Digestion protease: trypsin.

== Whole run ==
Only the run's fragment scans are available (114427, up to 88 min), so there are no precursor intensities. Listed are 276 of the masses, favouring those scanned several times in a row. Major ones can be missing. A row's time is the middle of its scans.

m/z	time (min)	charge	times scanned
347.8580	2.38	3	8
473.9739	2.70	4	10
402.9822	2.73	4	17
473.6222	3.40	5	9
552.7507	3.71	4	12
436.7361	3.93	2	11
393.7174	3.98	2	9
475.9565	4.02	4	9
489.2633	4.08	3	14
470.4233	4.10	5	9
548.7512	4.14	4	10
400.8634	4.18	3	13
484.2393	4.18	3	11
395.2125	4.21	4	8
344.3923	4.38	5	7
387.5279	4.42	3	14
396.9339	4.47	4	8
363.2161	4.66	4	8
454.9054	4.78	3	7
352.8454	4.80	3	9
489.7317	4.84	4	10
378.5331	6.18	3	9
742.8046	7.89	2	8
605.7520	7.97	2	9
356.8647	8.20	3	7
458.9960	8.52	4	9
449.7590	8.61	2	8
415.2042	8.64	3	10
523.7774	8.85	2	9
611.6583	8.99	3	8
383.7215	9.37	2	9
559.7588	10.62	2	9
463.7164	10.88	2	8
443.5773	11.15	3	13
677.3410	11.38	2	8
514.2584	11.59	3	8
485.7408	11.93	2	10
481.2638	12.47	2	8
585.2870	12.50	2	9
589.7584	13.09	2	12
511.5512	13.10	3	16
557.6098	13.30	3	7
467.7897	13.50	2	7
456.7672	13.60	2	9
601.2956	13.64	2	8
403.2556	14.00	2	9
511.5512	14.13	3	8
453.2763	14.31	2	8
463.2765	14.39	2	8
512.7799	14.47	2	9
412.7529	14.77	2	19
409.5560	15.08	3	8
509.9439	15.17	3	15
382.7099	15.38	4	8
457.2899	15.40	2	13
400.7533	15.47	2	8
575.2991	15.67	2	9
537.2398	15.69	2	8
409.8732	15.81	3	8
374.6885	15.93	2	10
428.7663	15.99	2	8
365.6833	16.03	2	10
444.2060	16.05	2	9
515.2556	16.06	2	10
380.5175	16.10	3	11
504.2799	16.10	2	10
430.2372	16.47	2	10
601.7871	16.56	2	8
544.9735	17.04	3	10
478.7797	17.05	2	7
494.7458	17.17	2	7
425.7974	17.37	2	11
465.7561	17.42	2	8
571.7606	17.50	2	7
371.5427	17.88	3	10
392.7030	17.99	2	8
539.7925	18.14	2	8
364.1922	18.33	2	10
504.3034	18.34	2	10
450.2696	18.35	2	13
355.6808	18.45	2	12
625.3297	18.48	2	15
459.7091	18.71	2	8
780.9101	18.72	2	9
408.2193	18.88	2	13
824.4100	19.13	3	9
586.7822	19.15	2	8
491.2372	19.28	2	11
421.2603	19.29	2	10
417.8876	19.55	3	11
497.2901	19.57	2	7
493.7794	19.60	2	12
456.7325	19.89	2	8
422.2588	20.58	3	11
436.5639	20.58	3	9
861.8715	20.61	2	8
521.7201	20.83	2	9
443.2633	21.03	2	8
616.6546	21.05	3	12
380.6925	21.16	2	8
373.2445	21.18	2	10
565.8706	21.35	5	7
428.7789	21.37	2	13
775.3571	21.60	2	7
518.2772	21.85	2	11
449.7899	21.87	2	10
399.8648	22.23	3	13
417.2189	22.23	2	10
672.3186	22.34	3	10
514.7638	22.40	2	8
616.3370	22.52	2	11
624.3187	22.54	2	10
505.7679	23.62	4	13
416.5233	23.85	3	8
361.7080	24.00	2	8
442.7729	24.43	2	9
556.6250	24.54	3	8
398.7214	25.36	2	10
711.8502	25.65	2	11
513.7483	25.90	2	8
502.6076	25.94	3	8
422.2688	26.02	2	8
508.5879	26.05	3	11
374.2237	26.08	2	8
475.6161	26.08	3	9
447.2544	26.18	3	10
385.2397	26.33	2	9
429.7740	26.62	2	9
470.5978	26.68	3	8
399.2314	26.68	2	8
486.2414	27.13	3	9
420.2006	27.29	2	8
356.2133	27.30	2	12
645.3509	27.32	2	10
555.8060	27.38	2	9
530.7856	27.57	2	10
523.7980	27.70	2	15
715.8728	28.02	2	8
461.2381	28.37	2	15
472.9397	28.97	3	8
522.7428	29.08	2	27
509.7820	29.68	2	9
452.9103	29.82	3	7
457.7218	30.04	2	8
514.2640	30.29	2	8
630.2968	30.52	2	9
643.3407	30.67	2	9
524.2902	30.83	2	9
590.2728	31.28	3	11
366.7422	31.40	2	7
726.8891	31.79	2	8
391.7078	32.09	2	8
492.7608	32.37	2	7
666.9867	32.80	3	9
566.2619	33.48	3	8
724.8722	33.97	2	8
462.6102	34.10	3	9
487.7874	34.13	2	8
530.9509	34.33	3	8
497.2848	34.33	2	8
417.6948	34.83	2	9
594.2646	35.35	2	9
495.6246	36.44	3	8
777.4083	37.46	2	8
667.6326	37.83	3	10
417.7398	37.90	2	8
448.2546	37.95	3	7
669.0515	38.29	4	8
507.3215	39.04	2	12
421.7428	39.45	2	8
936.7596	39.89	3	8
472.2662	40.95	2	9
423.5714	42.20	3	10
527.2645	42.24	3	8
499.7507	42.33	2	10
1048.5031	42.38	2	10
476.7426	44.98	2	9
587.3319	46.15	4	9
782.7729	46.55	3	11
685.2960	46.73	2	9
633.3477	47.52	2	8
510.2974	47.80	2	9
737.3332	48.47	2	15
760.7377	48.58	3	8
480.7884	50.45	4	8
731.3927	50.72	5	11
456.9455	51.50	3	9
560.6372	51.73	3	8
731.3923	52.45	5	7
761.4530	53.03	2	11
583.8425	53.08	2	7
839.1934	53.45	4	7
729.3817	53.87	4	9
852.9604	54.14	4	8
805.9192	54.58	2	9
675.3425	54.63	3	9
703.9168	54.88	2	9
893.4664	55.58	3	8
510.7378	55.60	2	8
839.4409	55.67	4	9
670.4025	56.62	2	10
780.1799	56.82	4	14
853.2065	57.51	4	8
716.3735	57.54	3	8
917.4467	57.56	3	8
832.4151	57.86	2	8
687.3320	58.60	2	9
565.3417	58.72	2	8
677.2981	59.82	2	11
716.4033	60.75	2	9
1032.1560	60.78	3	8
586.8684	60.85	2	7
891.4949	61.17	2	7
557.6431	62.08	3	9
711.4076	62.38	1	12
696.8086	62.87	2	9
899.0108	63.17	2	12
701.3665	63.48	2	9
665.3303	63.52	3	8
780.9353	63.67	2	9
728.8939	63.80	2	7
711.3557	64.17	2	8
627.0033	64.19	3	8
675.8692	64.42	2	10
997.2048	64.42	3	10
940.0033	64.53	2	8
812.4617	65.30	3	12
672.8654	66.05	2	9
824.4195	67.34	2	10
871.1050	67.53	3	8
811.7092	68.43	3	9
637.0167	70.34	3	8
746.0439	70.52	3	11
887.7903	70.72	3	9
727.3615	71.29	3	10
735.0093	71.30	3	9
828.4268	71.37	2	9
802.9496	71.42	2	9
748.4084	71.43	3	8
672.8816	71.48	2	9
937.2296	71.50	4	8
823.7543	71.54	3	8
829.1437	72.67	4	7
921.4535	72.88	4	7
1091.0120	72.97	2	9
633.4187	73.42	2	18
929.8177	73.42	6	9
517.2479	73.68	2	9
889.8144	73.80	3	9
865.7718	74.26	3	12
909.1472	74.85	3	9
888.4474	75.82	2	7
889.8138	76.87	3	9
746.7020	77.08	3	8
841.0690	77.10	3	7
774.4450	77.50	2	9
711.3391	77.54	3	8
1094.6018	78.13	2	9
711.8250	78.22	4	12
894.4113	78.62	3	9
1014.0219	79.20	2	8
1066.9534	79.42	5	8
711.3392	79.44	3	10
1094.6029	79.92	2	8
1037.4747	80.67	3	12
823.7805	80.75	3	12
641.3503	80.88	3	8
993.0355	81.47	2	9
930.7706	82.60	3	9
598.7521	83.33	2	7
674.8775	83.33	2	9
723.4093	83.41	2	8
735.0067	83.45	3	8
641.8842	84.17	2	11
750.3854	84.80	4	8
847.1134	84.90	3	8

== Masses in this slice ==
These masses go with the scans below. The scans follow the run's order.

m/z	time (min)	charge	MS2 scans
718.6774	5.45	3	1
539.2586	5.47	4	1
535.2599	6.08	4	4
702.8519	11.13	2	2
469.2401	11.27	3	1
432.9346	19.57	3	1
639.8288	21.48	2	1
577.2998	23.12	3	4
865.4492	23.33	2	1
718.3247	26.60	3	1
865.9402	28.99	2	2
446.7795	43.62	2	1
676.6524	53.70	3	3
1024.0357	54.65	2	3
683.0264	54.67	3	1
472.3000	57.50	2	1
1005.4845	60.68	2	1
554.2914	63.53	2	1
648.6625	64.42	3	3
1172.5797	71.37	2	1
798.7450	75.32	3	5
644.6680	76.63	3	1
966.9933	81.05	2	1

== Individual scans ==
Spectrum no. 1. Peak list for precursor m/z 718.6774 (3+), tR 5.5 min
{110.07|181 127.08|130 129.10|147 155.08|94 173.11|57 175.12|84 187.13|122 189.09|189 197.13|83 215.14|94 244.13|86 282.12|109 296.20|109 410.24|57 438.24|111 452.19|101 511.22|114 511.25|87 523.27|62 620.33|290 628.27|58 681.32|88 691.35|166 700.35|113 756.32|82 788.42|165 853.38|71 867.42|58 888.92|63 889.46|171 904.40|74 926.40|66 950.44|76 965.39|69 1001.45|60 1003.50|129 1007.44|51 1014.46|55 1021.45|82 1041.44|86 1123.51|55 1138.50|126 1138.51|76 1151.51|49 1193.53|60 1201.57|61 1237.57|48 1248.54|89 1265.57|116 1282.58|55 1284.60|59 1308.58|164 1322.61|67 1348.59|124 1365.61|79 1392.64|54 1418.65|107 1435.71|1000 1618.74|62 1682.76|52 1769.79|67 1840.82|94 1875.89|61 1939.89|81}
Match: LTVASHEEM[Oxidation]HNTAPPGPGHR [0.99]
Annotation: y1 (175.12); y5 (523.27); y6 (620.33); y8 (788.42); y9 (889.46); y10 (1003.50); y15 (1682.76); y16 (1769.79); y17 (1840.82); y18 (1939.89); b2 (215.14); b8 (867.42); b9 (1014.46); b10 (1151.51); b11 (1265.57); y7-NH3 (700.35); y18-CH4SO (1875.89); b2-H2O (197.13); b3-H2O (296.20); b11-CH4SO (1201.57); b11-NH3 (1248.54); b12-H2O (1348.59); a11 (1237.57); immonium H (110.07)

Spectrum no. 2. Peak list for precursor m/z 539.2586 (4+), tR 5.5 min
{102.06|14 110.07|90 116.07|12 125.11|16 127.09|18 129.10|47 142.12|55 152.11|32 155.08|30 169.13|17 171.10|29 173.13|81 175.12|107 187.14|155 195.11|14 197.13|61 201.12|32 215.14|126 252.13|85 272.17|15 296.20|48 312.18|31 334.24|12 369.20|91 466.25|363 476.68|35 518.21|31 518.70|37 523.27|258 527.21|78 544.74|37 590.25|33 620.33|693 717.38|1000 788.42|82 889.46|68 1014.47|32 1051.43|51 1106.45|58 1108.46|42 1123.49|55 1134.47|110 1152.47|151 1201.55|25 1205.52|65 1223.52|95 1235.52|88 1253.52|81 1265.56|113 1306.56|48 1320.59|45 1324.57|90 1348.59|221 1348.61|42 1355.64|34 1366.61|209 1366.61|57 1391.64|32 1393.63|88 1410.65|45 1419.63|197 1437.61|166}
Same neutral mass as scan 1, in a different charge state and at about the same time. Shared peaks include scan 1's b2, b9, b11, y5, y6, y8 and y9.
Match: LTVASHEEM[Oxidation]HNTAPPGPGHR [0.99]
Annotation: y2 (312.18); y3 (369.20); y4 (466.25); y5 (523.27); y6 (620.33); y7 (717.38); y8 (788.42); y9 (889.46); b2 (215.14); b9 (1014.47); b11 (1265.56); b12 (1366.61); b2-H2O (197.13); b3-H2O (296.20); b11-CH4SO (1201.55); b12-H2O (1348.59); b13-H2O (1419.63); a2 (187.14); int PG-CO (127.09); int PG (155.08); int TV-CO (173.13); int PP (195.11); int TV (201.12); int PPG (252.13); immonium E (102.06); immonium H (110.07)

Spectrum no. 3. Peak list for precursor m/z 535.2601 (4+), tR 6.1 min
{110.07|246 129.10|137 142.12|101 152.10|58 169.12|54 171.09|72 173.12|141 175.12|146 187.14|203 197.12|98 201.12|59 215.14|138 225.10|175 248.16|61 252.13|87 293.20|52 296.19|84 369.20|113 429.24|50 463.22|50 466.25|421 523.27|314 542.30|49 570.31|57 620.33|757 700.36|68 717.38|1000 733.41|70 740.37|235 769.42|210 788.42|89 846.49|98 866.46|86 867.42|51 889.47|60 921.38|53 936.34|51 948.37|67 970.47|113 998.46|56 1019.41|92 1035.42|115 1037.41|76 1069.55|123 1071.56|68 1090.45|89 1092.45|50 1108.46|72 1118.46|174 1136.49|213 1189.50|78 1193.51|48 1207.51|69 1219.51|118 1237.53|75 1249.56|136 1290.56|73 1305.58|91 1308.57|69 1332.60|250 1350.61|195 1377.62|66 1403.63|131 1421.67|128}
Against scan 2, the neutral mass is about 15.99 Da lighter. The peaks in common include scan 2's b2, y3, y4, y5, y6, y7, y8 and y9. Moved by the same mass: that scan's b9 to 998.46, b11 to 1249.56, b12 to 1350.61.
Match: LTVASHEEMHNTAPPGPGHR [0.99]
Annotation: y1 (175.12); y3 (369.20); y4 (466.25); y5 (523.27); y6 (620.33); y7 (717.38); y8 (788.42); y9 (889.47); b2 (215.14); b8 (867.42); b9 (998.46); b11 (1249.56); b12 (1350.61); y7-NH3 (700.36); b12-H2O (1332.60); b13-H2O (1403.63); a9 (970.47); int TV (201.12); int SH (225.10); int PPG (252.13); immonium H (110.07)

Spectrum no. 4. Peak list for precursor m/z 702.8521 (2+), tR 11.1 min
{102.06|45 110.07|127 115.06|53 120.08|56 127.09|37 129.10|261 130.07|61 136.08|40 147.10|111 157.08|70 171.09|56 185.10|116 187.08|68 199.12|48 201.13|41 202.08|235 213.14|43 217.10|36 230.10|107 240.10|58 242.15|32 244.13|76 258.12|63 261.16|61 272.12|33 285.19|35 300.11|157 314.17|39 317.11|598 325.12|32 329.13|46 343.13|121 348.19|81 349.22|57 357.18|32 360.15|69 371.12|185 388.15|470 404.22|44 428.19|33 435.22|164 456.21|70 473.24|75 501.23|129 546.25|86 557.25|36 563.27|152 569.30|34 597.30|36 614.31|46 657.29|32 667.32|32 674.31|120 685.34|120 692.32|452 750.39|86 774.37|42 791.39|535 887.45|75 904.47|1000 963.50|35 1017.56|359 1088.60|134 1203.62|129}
Match: SNDAILVEQSSNK [0.99]
Annotation: y2 (261.16); y3 (348.19); y4 (435.22); y5 (563.27); y6 (692.32); y7 (791.39); y8 (904.47); y9 (1017.56); y10 (1088.60); y11 (1203.62); b2 (202.08); b3 (317.11); b4 (388.15); b5 (501.23); b6 (614.31); y2-NH3 (244.13); y5-NH3 (546.25); y6-H2O (674.31); y7-NH3 (774.37); y8-NH3 (887.45); b4-NH3 (371.12); a4 (360.15); a5 (473.24); immonium E (102.06)

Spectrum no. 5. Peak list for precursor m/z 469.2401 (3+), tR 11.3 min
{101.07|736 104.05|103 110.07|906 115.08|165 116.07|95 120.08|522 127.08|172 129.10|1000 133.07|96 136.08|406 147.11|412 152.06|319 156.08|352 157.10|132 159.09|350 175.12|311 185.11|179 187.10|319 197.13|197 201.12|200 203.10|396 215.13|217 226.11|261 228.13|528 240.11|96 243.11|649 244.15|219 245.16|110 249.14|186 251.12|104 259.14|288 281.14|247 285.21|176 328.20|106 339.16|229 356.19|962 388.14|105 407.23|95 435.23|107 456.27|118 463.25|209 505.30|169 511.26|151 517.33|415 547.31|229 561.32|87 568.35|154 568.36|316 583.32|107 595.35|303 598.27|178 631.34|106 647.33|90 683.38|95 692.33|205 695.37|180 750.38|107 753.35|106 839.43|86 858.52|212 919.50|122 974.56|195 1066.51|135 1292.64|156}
Match: SNDAILVEQSSNK picked at isotope +1 [0.35]
Annotation: y4 (435.23); y6 (692.33); b4 (388.14); b7-H2O (695.37); immonium Q (101.07)

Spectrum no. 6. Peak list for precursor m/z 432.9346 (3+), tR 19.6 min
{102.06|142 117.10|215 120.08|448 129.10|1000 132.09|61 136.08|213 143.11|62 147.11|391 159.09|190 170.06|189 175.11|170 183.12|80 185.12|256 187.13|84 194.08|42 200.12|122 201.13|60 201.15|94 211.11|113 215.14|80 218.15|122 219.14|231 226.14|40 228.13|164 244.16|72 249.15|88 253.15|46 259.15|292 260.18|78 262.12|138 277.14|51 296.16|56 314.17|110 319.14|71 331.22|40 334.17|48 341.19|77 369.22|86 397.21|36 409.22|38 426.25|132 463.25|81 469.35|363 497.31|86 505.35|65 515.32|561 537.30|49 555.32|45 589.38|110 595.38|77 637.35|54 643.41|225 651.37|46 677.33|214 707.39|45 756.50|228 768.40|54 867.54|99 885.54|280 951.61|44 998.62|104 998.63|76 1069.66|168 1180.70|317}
Match: VQALELKPSLAK [0.99]
Annotation: y1 (147.11); y2 (218.15); y5 (515.32); y6 (643.41); y7 (756.50); y8 (885.54); y9 (998.62); y10 (1069.66); b2 (228.13); y5-H2O (497.31); y11-NH3 (1180.70); b6-NH3 (637.35); int ALE-H2O (296.16); int ALE (314.17); int PSLA (369.22)

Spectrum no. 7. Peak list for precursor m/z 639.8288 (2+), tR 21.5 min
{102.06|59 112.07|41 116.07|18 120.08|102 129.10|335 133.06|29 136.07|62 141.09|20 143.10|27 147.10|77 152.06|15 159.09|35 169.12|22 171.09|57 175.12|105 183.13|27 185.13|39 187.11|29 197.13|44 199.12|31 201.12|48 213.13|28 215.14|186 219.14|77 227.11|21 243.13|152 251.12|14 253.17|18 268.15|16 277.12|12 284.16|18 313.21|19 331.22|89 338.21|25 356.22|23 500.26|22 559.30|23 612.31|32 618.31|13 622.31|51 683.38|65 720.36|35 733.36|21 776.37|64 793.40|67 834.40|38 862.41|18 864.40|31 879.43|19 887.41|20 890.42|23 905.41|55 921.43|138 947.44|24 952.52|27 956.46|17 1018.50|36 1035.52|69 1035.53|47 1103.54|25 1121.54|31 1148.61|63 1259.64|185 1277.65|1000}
Match: ELLEFEADRR picked at isotope +1 [0.99]
Annotation: y1 (175.12); y2 (331.22); y6 (793.40); y8 (1035.52); y9 (1148.61); b2 (243.13); b3 (356.22); b8 (947.44); b9 (1103.54); y4-NH3 (500.26); y6-NH3 (776.37); y7-NH3 (905.41); y8-NH3 (1018.50); b3-H2O (338.21); a1 (102.06); a2 (215.14); prec (1277.65); immonium F (120.08)

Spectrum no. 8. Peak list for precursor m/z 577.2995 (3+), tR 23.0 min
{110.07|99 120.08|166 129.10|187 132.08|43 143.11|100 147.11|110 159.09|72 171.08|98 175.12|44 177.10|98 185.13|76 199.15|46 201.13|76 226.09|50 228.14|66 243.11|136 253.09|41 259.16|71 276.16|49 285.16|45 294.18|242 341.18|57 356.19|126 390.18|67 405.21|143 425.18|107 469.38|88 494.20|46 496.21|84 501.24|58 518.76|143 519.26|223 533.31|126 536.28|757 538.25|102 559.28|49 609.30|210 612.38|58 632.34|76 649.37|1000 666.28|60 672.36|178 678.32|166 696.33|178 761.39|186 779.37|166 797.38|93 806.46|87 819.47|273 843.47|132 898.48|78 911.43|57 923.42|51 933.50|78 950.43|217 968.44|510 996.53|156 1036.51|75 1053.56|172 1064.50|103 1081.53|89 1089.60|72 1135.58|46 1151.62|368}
Match: IATHDASTNGLINQFK [0.99]
Annotation: y1 (147.11); y2 (294.18); y4 (536.28); y5 (649.37); y7 (819.47); b2 (185.13); b6 (609.30); b7 (696.33); b8 (797.38); b10 (968.44); b11 (1081.53); y1-H2O (129.10); y3-NH3 (405.21); y4-NH3 (519.26); y5-NH3 (632.34); b7-H2O (678.32); b8-H2O (779.37); b10-H2O (950.43); b11-NH3 (1064.50); int IN (228.14); int NQ (243.11); int HD (253.09); int NGL (285.16); int INQ (356.19); int NQF (390.18); int ATHD (425.18); immonium H (110.07); immonium F (120.08)

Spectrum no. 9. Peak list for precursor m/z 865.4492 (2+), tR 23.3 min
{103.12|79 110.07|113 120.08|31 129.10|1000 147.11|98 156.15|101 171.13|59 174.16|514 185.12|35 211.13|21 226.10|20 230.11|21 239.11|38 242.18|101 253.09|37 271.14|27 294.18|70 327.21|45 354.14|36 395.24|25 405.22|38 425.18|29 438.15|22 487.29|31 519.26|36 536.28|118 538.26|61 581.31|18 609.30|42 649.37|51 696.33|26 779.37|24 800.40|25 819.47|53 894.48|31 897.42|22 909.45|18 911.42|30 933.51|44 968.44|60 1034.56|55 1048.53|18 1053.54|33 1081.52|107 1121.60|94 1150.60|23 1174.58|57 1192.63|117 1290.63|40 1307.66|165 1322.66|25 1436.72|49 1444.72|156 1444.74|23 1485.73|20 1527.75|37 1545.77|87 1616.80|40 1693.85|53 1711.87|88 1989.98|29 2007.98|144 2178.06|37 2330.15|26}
The same neutral mass as scan 8, at another charge and at about the same time. Recurring here: scan 8's b7, b10, b11, y1, y2, y4, y5 and y7.
Match: IATHDASTNGLINQFK [0.99]
Annotation: y1 (147.11); y2 (294.18); y4 (536.28); y5 (649.37); y7 (819.47); y8 (933.51); y9 (1034.56); y10 (1121.60); y11 (1192.63); y12 (1307.66); y13 (1444.72); y14 (1545.77); y15 (1616.80); b5 (538.26); b6 (609.30); b7 (696.33); b9 (911.42); b10 (968.44); b11 (1081.52); b14 (1436.72); y1-H2O (129.10); y4-NH3 (519.26); y14-H2O (1527.75); y15-NH3 2+ (800.40); b4-H2O (405.22); b8-H2O (779.37); b13-H2O (1290.63); a6 (581.31); a11 (1053.54); int THD (354.14); int ATHD (425.18); immonium H (110.07); immonium F (120.08)

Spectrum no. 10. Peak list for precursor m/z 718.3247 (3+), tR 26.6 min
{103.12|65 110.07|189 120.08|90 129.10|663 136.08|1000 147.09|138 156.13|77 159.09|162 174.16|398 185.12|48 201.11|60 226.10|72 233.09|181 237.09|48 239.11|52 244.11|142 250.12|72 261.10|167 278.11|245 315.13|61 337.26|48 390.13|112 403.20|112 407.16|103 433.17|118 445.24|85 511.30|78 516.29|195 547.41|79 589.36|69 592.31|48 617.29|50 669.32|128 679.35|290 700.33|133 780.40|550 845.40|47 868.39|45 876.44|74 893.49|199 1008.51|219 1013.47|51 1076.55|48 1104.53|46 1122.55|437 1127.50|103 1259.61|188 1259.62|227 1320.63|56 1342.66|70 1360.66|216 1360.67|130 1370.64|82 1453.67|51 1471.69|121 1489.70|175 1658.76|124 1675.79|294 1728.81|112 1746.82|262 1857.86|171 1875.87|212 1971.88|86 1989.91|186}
Match: YNEAWETHNDITYLNNR [0.99]
Annotation: y3 (403.20); y4 (516.29); y5 (679.35); y6 (780.40); y7 (893.49); y8 (1008.51); y9 (1122.55); y10 (1259.62); y11 (1360.66); y12 (1489.70); y13 (1675.79); y14 (1746.82); y15 (1875.87); y16 (1989.91); b2 (278.11); b3 (407.16); y11-H2O (1342.66); y12-H2O (1471.69); y13-NH3 (1658.76); y14-H2O (1728.81); y15-H2O (1857.86); y16-H2O (1971.88); b3-NH3 (390.13); a2 (250.12); int TH (239.11); int NEA (315.13); immonium H (110.07); immonium Y (136.08); immonium W (159.09)

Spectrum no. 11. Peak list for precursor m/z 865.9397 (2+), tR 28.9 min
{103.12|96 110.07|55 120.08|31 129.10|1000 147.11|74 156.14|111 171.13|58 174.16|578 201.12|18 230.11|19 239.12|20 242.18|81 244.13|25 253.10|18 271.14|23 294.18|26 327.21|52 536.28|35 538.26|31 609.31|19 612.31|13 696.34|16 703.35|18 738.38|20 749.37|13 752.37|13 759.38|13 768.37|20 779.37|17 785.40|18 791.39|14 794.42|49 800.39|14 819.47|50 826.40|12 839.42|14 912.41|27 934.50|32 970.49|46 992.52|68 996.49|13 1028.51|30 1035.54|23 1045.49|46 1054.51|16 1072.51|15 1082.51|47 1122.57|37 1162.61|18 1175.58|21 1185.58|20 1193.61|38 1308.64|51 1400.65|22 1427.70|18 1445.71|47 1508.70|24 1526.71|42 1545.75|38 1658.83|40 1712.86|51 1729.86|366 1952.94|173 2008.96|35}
Relative to scan 9, the neutral mass is about 0.98 Da heavier. Recurring here: scan 9's b5, b6, b7, y2, y4 and y7. Moved by the same mass: scan 9's b9 to 912.41, b11 to 1082.51, y8 to 934.50, y9 to 1035.54, y10 to 1122.57.
Match: IATHDASTN[Deamidated]GLINQFK [0.99]
Annotation: y2 (294.18); y4 (536.28); y7 (819.47); y8 (934.50); y9 (1035.54); y10 (1122.57); y11 (1193.61); y12 (1308.64); y13 (1445.71); b5 (538.26); b6 (609.31); b7 (696.34); b9 (912.41); b11 (1082.51); y1-H2O (129.10); y13-H2O (1427.70); y15-H2O 2+ (800.39); b8-H2O (779.37); a11 (1054.51); immonium H (110.07); immonium F (120.08)

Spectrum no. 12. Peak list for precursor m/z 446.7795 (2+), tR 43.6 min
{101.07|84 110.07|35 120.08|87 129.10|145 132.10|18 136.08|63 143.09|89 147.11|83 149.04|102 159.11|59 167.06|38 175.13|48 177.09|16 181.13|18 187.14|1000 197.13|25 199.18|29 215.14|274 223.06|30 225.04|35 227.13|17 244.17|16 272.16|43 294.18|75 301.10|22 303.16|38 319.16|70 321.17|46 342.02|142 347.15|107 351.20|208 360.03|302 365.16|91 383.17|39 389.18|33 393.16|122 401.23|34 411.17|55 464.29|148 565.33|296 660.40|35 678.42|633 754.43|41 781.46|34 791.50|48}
Match: TLITIGFK [0.99]
Annotation: y1 (147.11); y2 (294.18); y3 (351.20); y4 (464.29); y5 (565.33); y6 (678.42); y7 (791.50); b2 (215.14); y1-H2O (129.10); y6-H2O (660.40); b2-H2O (197.13); a2 (187.14); int TIG (272.16); immonium F (120.08)

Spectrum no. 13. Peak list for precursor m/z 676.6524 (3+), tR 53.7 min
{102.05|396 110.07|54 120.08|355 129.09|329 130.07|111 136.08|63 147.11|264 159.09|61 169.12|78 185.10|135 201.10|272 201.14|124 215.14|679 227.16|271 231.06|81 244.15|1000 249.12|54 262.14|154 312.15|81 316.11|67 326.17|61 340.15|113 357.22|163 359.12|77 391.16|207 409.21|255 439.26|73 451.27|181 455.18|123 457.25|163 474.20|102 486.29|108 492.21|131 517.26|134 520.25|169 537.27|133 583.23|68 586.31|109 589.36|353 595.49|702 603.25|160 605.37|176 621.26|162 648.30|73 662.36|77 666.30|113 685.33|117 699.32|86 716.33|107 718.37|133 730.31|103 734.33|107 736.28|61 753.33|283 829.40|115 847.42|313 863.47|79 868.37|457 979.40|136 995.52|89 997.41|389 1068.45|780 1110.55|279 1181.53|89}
Match: LIETFNEIAEDSEQFDK [0.99]
Annotation: y1 (147.11); y2 (262.14); y4 (537.27); y5 (666.30); y7 (868.37); y8 (997.41); y9 (1068.45); y10 (1181.53); b6 (718.37); b7 (847.42); y4-NH3 (520.25); y5-H2O (648.30); y8-H2O (979.40); b4-H2O (439.26); b7-H2O (829.40); int AED (316.11); int FNE (391.16); int ETFN (492.21); immonium E (102.05); immonium F (120.08)

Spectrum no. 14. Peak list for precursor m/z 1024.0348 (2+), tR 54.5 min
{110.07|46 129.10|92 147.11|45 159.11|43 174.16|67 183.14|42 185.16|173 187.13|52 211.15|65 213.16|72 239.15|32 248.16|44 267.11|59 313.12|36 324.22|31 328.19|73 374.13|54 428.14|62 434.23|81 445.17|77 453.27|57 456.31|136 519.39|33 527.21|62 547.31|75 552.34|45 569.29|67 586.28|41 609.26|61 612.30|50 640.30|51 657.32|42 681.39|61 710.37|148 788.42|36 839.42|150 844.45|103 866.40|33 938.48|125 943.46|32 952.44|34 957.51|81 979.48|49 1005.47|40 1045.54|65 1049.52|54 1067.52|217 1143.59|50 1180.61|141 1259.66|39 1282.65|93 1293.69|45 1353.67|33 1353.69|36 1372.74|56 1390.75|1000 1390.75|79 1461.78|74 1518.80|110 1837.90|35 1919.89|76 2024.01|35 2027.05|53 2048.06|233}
Match: VIDSNGAPLIEVEYLGETK [0.99]
Annotation: y1 (147.11); y2 (248.16); y4 (434.23); y5 (547.31); y6 (710.37); y7 (839.42); y8 (938.48); y9 (1067.52); y10 (1180.61); y11 (1293.69); y12 (1390.75); y13 (1461.78); y14 (1518.80); b2 (213.16); b3 (328.19); b6 (586.28); b7 (657.32); y1-H2O (129.10); y9-H2O (1049.52); y12-H2O (1372.74); b7-NH3 (640.30); a2 (185.16); int DSNG (374.13); int PLIE (453.27); int PLIEV (552.34)

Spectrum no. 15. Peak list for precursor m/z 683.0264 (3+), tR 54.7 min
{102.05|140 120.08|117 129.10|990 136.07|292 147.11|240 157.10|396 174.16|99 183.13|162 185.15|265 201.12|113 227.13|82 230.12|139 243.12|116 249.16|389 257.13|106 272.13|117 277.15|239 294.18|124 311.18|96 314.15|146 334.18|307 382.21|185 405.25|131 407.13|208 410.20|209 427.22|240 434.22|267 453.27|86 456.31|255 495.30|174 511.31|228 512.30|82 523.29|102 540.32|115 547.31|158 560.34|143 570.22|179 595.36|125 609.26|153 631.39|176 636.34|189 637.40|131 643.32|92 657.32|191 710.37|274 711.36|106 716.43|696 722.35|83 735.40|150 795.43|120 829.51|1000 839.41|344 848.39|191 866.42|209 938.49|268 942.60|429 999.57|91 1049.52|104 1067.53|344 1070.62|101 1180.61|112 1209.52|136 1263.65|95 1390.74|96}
The same neutral mass as scan 14, in a different charge state and at about the same time. Shared peaks include that scan's y4, y5, y6, y7, y8, y9, y10 and y12.
Match: VIDSNGAPLIEVEYLGETK [0.99]
Annotation: y1 (147.11); y4 (434.22); y5 (547.31); y6 (710.37); y7 (839.41); y8 (938.49); y9 (1067.53); y10 (1180.61); y12 (1390.74); b7 (657.32); y1-H2O (129.10); y9-H2O (1049.52); int YLG (334.18); int PLIE (453.27); immonium E (102.05); immonium Y (136.07)

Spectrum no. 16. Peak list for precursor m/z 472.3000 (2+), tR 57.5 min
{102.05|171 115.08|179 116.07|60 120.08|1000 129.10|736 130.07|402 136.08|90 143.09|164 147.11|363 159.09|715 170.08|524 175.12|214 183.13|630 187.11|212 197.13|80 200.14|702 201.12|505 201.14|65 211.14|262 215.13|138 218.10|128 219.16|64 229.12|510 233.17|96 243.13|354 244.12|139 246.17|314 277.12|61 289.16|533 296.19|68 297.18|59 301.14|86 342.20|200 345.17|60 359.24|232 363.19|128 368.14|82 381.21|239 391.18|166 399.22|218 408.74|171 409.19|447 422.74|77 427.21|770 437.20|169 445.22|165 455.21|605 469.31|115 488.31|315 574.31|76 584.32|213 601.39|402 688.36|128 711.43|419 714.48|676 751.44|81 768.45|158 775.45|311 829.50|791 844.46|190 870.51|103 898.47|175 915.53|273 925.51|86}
Match: LDLLEIVK picked at isotope +1 [0.50]; LDILELVK picked at isotope +1 [0.50]
Annotation (best match): y1 (147.11); y4 (488.31); y5 (601.39); y6 (714.48); y7 (829.50); b2 (229.12); b3 (342.20); b5 (584.32); a2 (201.12); immonium E (102.05)

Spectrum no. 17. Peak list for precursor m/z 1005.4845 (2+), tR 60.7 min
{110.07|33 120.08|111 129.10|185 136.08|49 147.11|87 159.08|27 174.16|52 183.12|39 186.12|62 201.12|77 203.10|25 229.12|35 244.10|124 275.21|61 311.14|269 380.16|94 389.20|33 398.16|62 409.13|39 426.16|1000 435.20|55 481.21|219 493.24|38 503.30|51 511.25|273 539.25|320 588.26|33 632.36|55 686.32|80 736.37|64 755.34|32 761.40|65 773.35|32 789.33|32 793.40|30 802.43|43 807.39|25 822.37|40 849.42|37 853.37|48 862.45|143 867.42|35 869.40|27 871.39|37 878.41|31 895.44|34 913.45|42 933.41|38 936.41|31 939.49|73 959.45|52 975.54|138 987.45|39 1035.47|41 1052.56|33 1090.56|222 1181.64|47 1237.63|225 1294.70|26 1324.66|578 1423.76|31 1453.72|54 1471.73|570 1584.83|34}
Match: [Gln->pyro-Glu]-QAQDIFSFDLTEEEVKK [0.99]
Annotation: y1 (147.11); y2 (275.21); y5 (632.36); y6 (761.40); y7 (862.45); y8 (975.54); y9 (1090.56); y10 (1237.63); y11 (1324.66); y12 (1471.73); y12 2+ (736.37); y13 (1584.83); b3 (311.14); b4 (426.16); b5 (539.25); b6 (686.32); b7 (773.35); y12-H2O (1453.72); b4-NH3 (409.13); b7-H2O (755.34); a4 (398.16); a5 (511.25); int DI (229.12); immonium F (120.08)

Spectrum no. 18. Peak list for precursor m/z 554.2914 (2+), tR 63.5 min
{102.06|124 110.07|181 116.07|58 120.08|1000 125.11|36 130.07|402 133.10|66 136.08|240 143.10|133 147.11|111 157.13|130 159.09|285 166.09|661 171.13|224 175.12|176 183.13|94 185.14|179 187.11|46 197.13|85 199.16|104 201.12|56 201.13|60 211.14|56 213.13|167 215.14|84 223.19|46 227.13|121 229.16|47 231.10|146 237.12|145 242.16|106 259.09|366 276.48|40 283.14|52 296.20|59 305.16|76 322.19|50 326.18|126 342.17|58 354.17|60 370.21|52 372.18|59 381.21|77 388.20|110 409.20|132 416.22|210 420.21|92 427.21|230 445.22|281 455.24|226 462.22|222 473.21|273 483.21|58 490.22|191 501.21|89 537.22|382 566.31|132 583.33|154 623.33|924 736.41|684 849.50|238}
Match: EEILGMIFR [0.90]
Annotation: y1 (175.12); y2 (322.19); y4 (566.31); y5 (623.33); y6 (736.41); y7 (849.50); b2 (259.09); b3 (372.18); y2-NH3 (305.16); b3-H2O (354.17); a1 (102.06); a2 (231.10); immonium F (120.08)

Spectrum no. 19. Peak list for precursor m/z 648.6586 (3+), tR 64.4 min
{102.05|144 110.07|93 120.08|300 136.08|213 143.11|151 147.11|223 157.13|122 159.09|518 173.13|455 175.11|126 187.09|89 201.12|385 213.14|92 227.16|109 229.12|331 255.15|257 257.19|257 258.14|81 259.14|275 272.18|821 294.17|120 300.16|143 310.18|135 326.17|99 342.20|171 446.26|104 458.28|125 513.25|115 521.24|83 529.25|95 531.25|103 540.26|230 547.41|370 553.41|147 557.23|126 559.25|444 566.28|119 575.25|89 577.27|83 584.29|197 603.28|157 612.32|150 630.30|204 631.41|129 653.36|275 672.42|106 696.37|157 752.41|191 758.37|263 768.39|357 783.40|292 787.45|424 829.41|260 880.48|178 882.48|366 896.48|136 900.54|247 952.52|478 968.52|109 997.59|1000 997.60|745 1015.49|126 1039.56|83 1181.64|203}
Match: SLGIDTVNQWAGYLDYK picked at isotope +1 [0.80]
Annotation: y2 (310.18); y6 (758.37); y7 (829.41); y8 (1015.49); b2 (201.12); b3 (258.14); b8-NH3 (783.40); a2 (173.13); immonium Y (136.08); immonium W (159.09)

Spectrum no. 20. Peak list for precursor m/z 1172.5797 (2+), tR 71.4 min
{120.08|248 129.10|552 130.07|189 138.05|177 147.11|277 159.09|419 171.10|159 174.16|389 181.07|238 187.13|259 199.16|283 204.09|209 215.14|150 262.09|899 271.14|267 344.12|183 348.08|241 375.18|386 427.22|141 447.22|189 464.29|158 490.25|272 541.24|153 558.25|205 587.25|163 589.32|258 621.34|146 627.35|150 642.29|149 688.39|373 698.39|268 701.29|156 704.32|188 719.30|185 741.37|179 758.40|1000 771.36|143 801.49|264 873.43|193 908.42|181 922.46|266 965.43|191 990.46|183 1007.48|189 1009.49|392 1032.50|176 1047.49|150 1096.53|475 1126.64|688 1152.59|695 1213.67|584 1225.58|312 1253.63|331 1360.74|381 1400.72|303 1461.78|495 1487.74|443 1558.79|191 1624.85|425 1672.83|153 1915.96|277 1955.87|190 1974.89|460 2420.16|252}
Match: TINNDLNASFTPDEIAYGFLK picked at isotope +1 [0.99]
Annotation: y4 (464.29); y5 (627.35); y6 (698.39); y10 (1152.59); y11 (1253.63); y12 (1400.72); y13 (1487.74); y14 (1558.79); y15 (1672.83); b2 (215.14); b5 (558.25); immonium F (120.08)

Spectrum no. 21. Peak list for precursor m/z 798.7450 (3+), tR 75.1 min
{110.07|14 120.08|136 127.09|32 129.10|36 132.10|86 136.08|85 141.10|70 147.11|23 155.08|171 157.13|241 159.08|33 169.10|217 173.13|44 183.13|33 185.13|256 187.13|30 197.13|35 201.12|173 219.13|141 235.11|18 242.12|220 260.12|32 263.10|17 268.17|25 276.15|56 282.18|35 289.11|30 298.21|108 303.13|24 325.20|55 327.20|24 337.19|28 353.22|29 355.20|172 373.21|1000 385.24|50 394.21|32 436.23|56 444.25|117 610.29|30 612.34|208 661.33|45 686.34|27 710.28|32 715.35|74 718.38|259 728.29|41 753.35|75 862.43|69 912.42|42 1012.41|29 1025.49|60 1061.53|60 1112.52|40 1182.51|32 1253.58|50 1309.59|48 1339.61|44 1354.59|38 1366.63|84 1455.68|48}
Match: AIISGSADFYSNTGALTLPAAPGSL [0.99]
Annotation: y1 (132.10); y2 (219.13); y3 (276.15); y4 (373.21); y5 (444.25); y7 (612.34); b2 (185.13); b3 (298.21); b4 (385.24); b8 (715.35); b9 (862.43); b10 (1025.49); b11 (1112.52); b15 (1455.68); y2-H2O (201.12); y4-H2O (355.20); b13-H2O (1309.59); b14-H2O (1366.63); a2 (157.13); int PG-CO (127.09); int PG (155.08); int DF-CO (235.11); int DF (263.10); int LPA (282.18); int SNT (303.13); int PAAP (337.19); int LPAA (353.22); int PAAPG (394.21); immonium F (120.08); immonium Y (136.08)

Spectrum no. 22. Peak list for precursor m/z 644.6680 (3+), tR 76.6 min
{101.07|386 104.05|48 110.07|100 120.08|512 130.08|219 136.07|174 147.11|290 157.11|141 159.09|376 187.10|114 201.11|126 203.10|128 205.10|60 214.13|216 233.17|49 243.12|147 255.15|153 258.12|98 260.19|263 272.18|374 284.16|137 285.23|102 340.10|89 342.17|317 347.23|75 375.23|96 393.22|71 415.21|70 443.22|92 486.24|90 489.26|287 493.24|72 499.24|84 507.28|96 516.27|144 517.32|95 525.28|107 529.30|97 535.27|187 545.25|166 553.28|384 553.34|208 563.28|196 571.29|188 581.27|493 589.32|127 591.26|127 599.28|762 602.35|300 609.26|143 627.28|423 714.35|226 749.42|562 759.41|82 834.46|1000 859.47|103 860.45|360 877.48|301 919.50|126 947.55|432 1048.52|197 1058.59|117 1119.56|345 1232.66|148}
Match: SPVMADLNGGLQFLNDLK [0.99]
Annotation: y1 (147.11); y2 (260.19); y3 (375.23); y4 (489.26); y5 (602.35); y6 (749.42); y7 (877.48); y14 2+ (759.41); b3 (284.16); b4 (415.21); b5 (486.24); b7 (714.35); y7-H2O (859.47); y7-NH3 (860.45); immonium Q (101.07); immonium M (104.05); immonium F (120.08)

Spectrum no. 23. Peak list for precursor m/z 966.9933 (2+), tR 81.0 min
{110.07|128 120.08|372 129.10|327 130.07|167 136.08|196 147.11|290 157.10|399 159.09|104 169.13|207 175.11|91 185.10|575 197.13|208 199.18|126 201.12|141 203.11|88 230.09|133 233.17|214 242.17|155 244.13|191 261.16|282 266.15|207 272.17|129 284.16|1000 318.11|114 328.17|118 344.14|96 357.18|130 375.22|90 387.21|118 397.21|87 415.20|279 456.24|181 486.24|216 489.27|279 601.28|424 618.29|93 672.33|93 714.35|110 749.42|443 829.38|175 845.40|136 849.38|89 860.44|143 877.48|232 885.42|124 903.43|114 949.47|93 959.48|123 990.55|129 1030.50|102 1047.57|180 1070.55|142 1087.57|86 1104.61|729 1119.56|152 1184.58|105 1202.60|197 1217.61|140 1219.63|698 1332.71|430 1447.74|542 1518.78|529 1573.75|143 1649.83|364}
Compared with scan 22, this peptide measures about 0.99 Da heavier. Shared peaks include that scan's b3, b4, b5, b7, y3, y4, y6 and y7.
Match: SPVMADLN[Deamidated]GGLQFLNDLK [0.99]
Annotation: y3 (375.22); y4 (489.27); y6 (749.42); y7 (877.48); y8 (990.55); y9 (1047.57); y10 (1104.61); y11 (1219.63); y12 (1332.71); y13 (1447.74); y14 (1518.78); y15 (1649.83); b3 (284.16); b4 (415.20); b5 (486.24); b7 (714.35); b8 (829.38); b12 (1184.58); y1-H2O (129.10); y7-NH3 (860.44); y10-NH3 (1087.57); y11-NH3 (1202.60); b3-H2O (266.15); a2 (157.10); a4 (387.21); int PV (197.13); int FL-CO (233.17); int FL (261.16); int MAD (318.11); int PVM (328.17); int LNDL (456.24); immonium F (120.08)

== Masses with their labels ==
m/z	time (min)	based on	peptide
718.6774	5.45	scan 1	LTVASHEEM[Oxidation]HNTAPPGPGHR
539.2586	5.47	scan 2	LTVASHEEM[Oxidation]HNTAPPGPGHR
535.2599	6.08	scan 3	LTVASHEEMHNTAPPGPGHR
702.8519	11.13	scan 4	SNDAILVEQSSNK
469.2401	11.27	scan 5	SNDAILVEQSSNK picked at isotope +1 (only a guess)
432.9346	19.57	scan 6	VQALELKPSLAK
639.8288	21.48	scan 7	ELLEFEADRR picked at isotope +1
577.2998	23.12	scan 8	IATHDASTNGLINQFK
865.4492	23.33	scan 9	IATHDASTNGLINQFK
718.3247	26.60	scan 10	YNEAWETHNDITYLNNR
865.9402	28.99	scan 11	IATHDASTN[Deamidated]GLINQFK
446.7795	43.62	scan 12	TLITIGFK
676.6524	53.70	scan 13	LIETFNEIAEDSEQFDK
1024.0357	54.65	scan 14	VIDSNGAPLIEVEYLGETK
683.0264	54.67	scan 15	VIDSNGAPLIEVEYLGETK
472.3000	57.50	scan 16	LDLLEIVK picked at isotope +1 (I or L uncertain)
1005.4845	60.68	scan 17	[Gln->pyro-Glu]-QAQDIFSFDLTEEEVKK
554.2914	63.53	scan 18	EEILGMIFR
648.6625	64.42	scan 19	SLGIDTVNQWAGYLDYK picked at isotope +1 (uncertain)
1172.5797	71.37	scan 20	TINNDLNASFTPDEIAYGFLK picked at isotope +1
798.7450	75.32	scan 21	AIISGSADFYSNTGALTLPAAPGSL
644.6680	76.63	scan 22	SPVMADLNGGLQFLNDLK
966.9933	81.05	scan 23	SPVMADLN[Deamidated]GGLQFLNDLK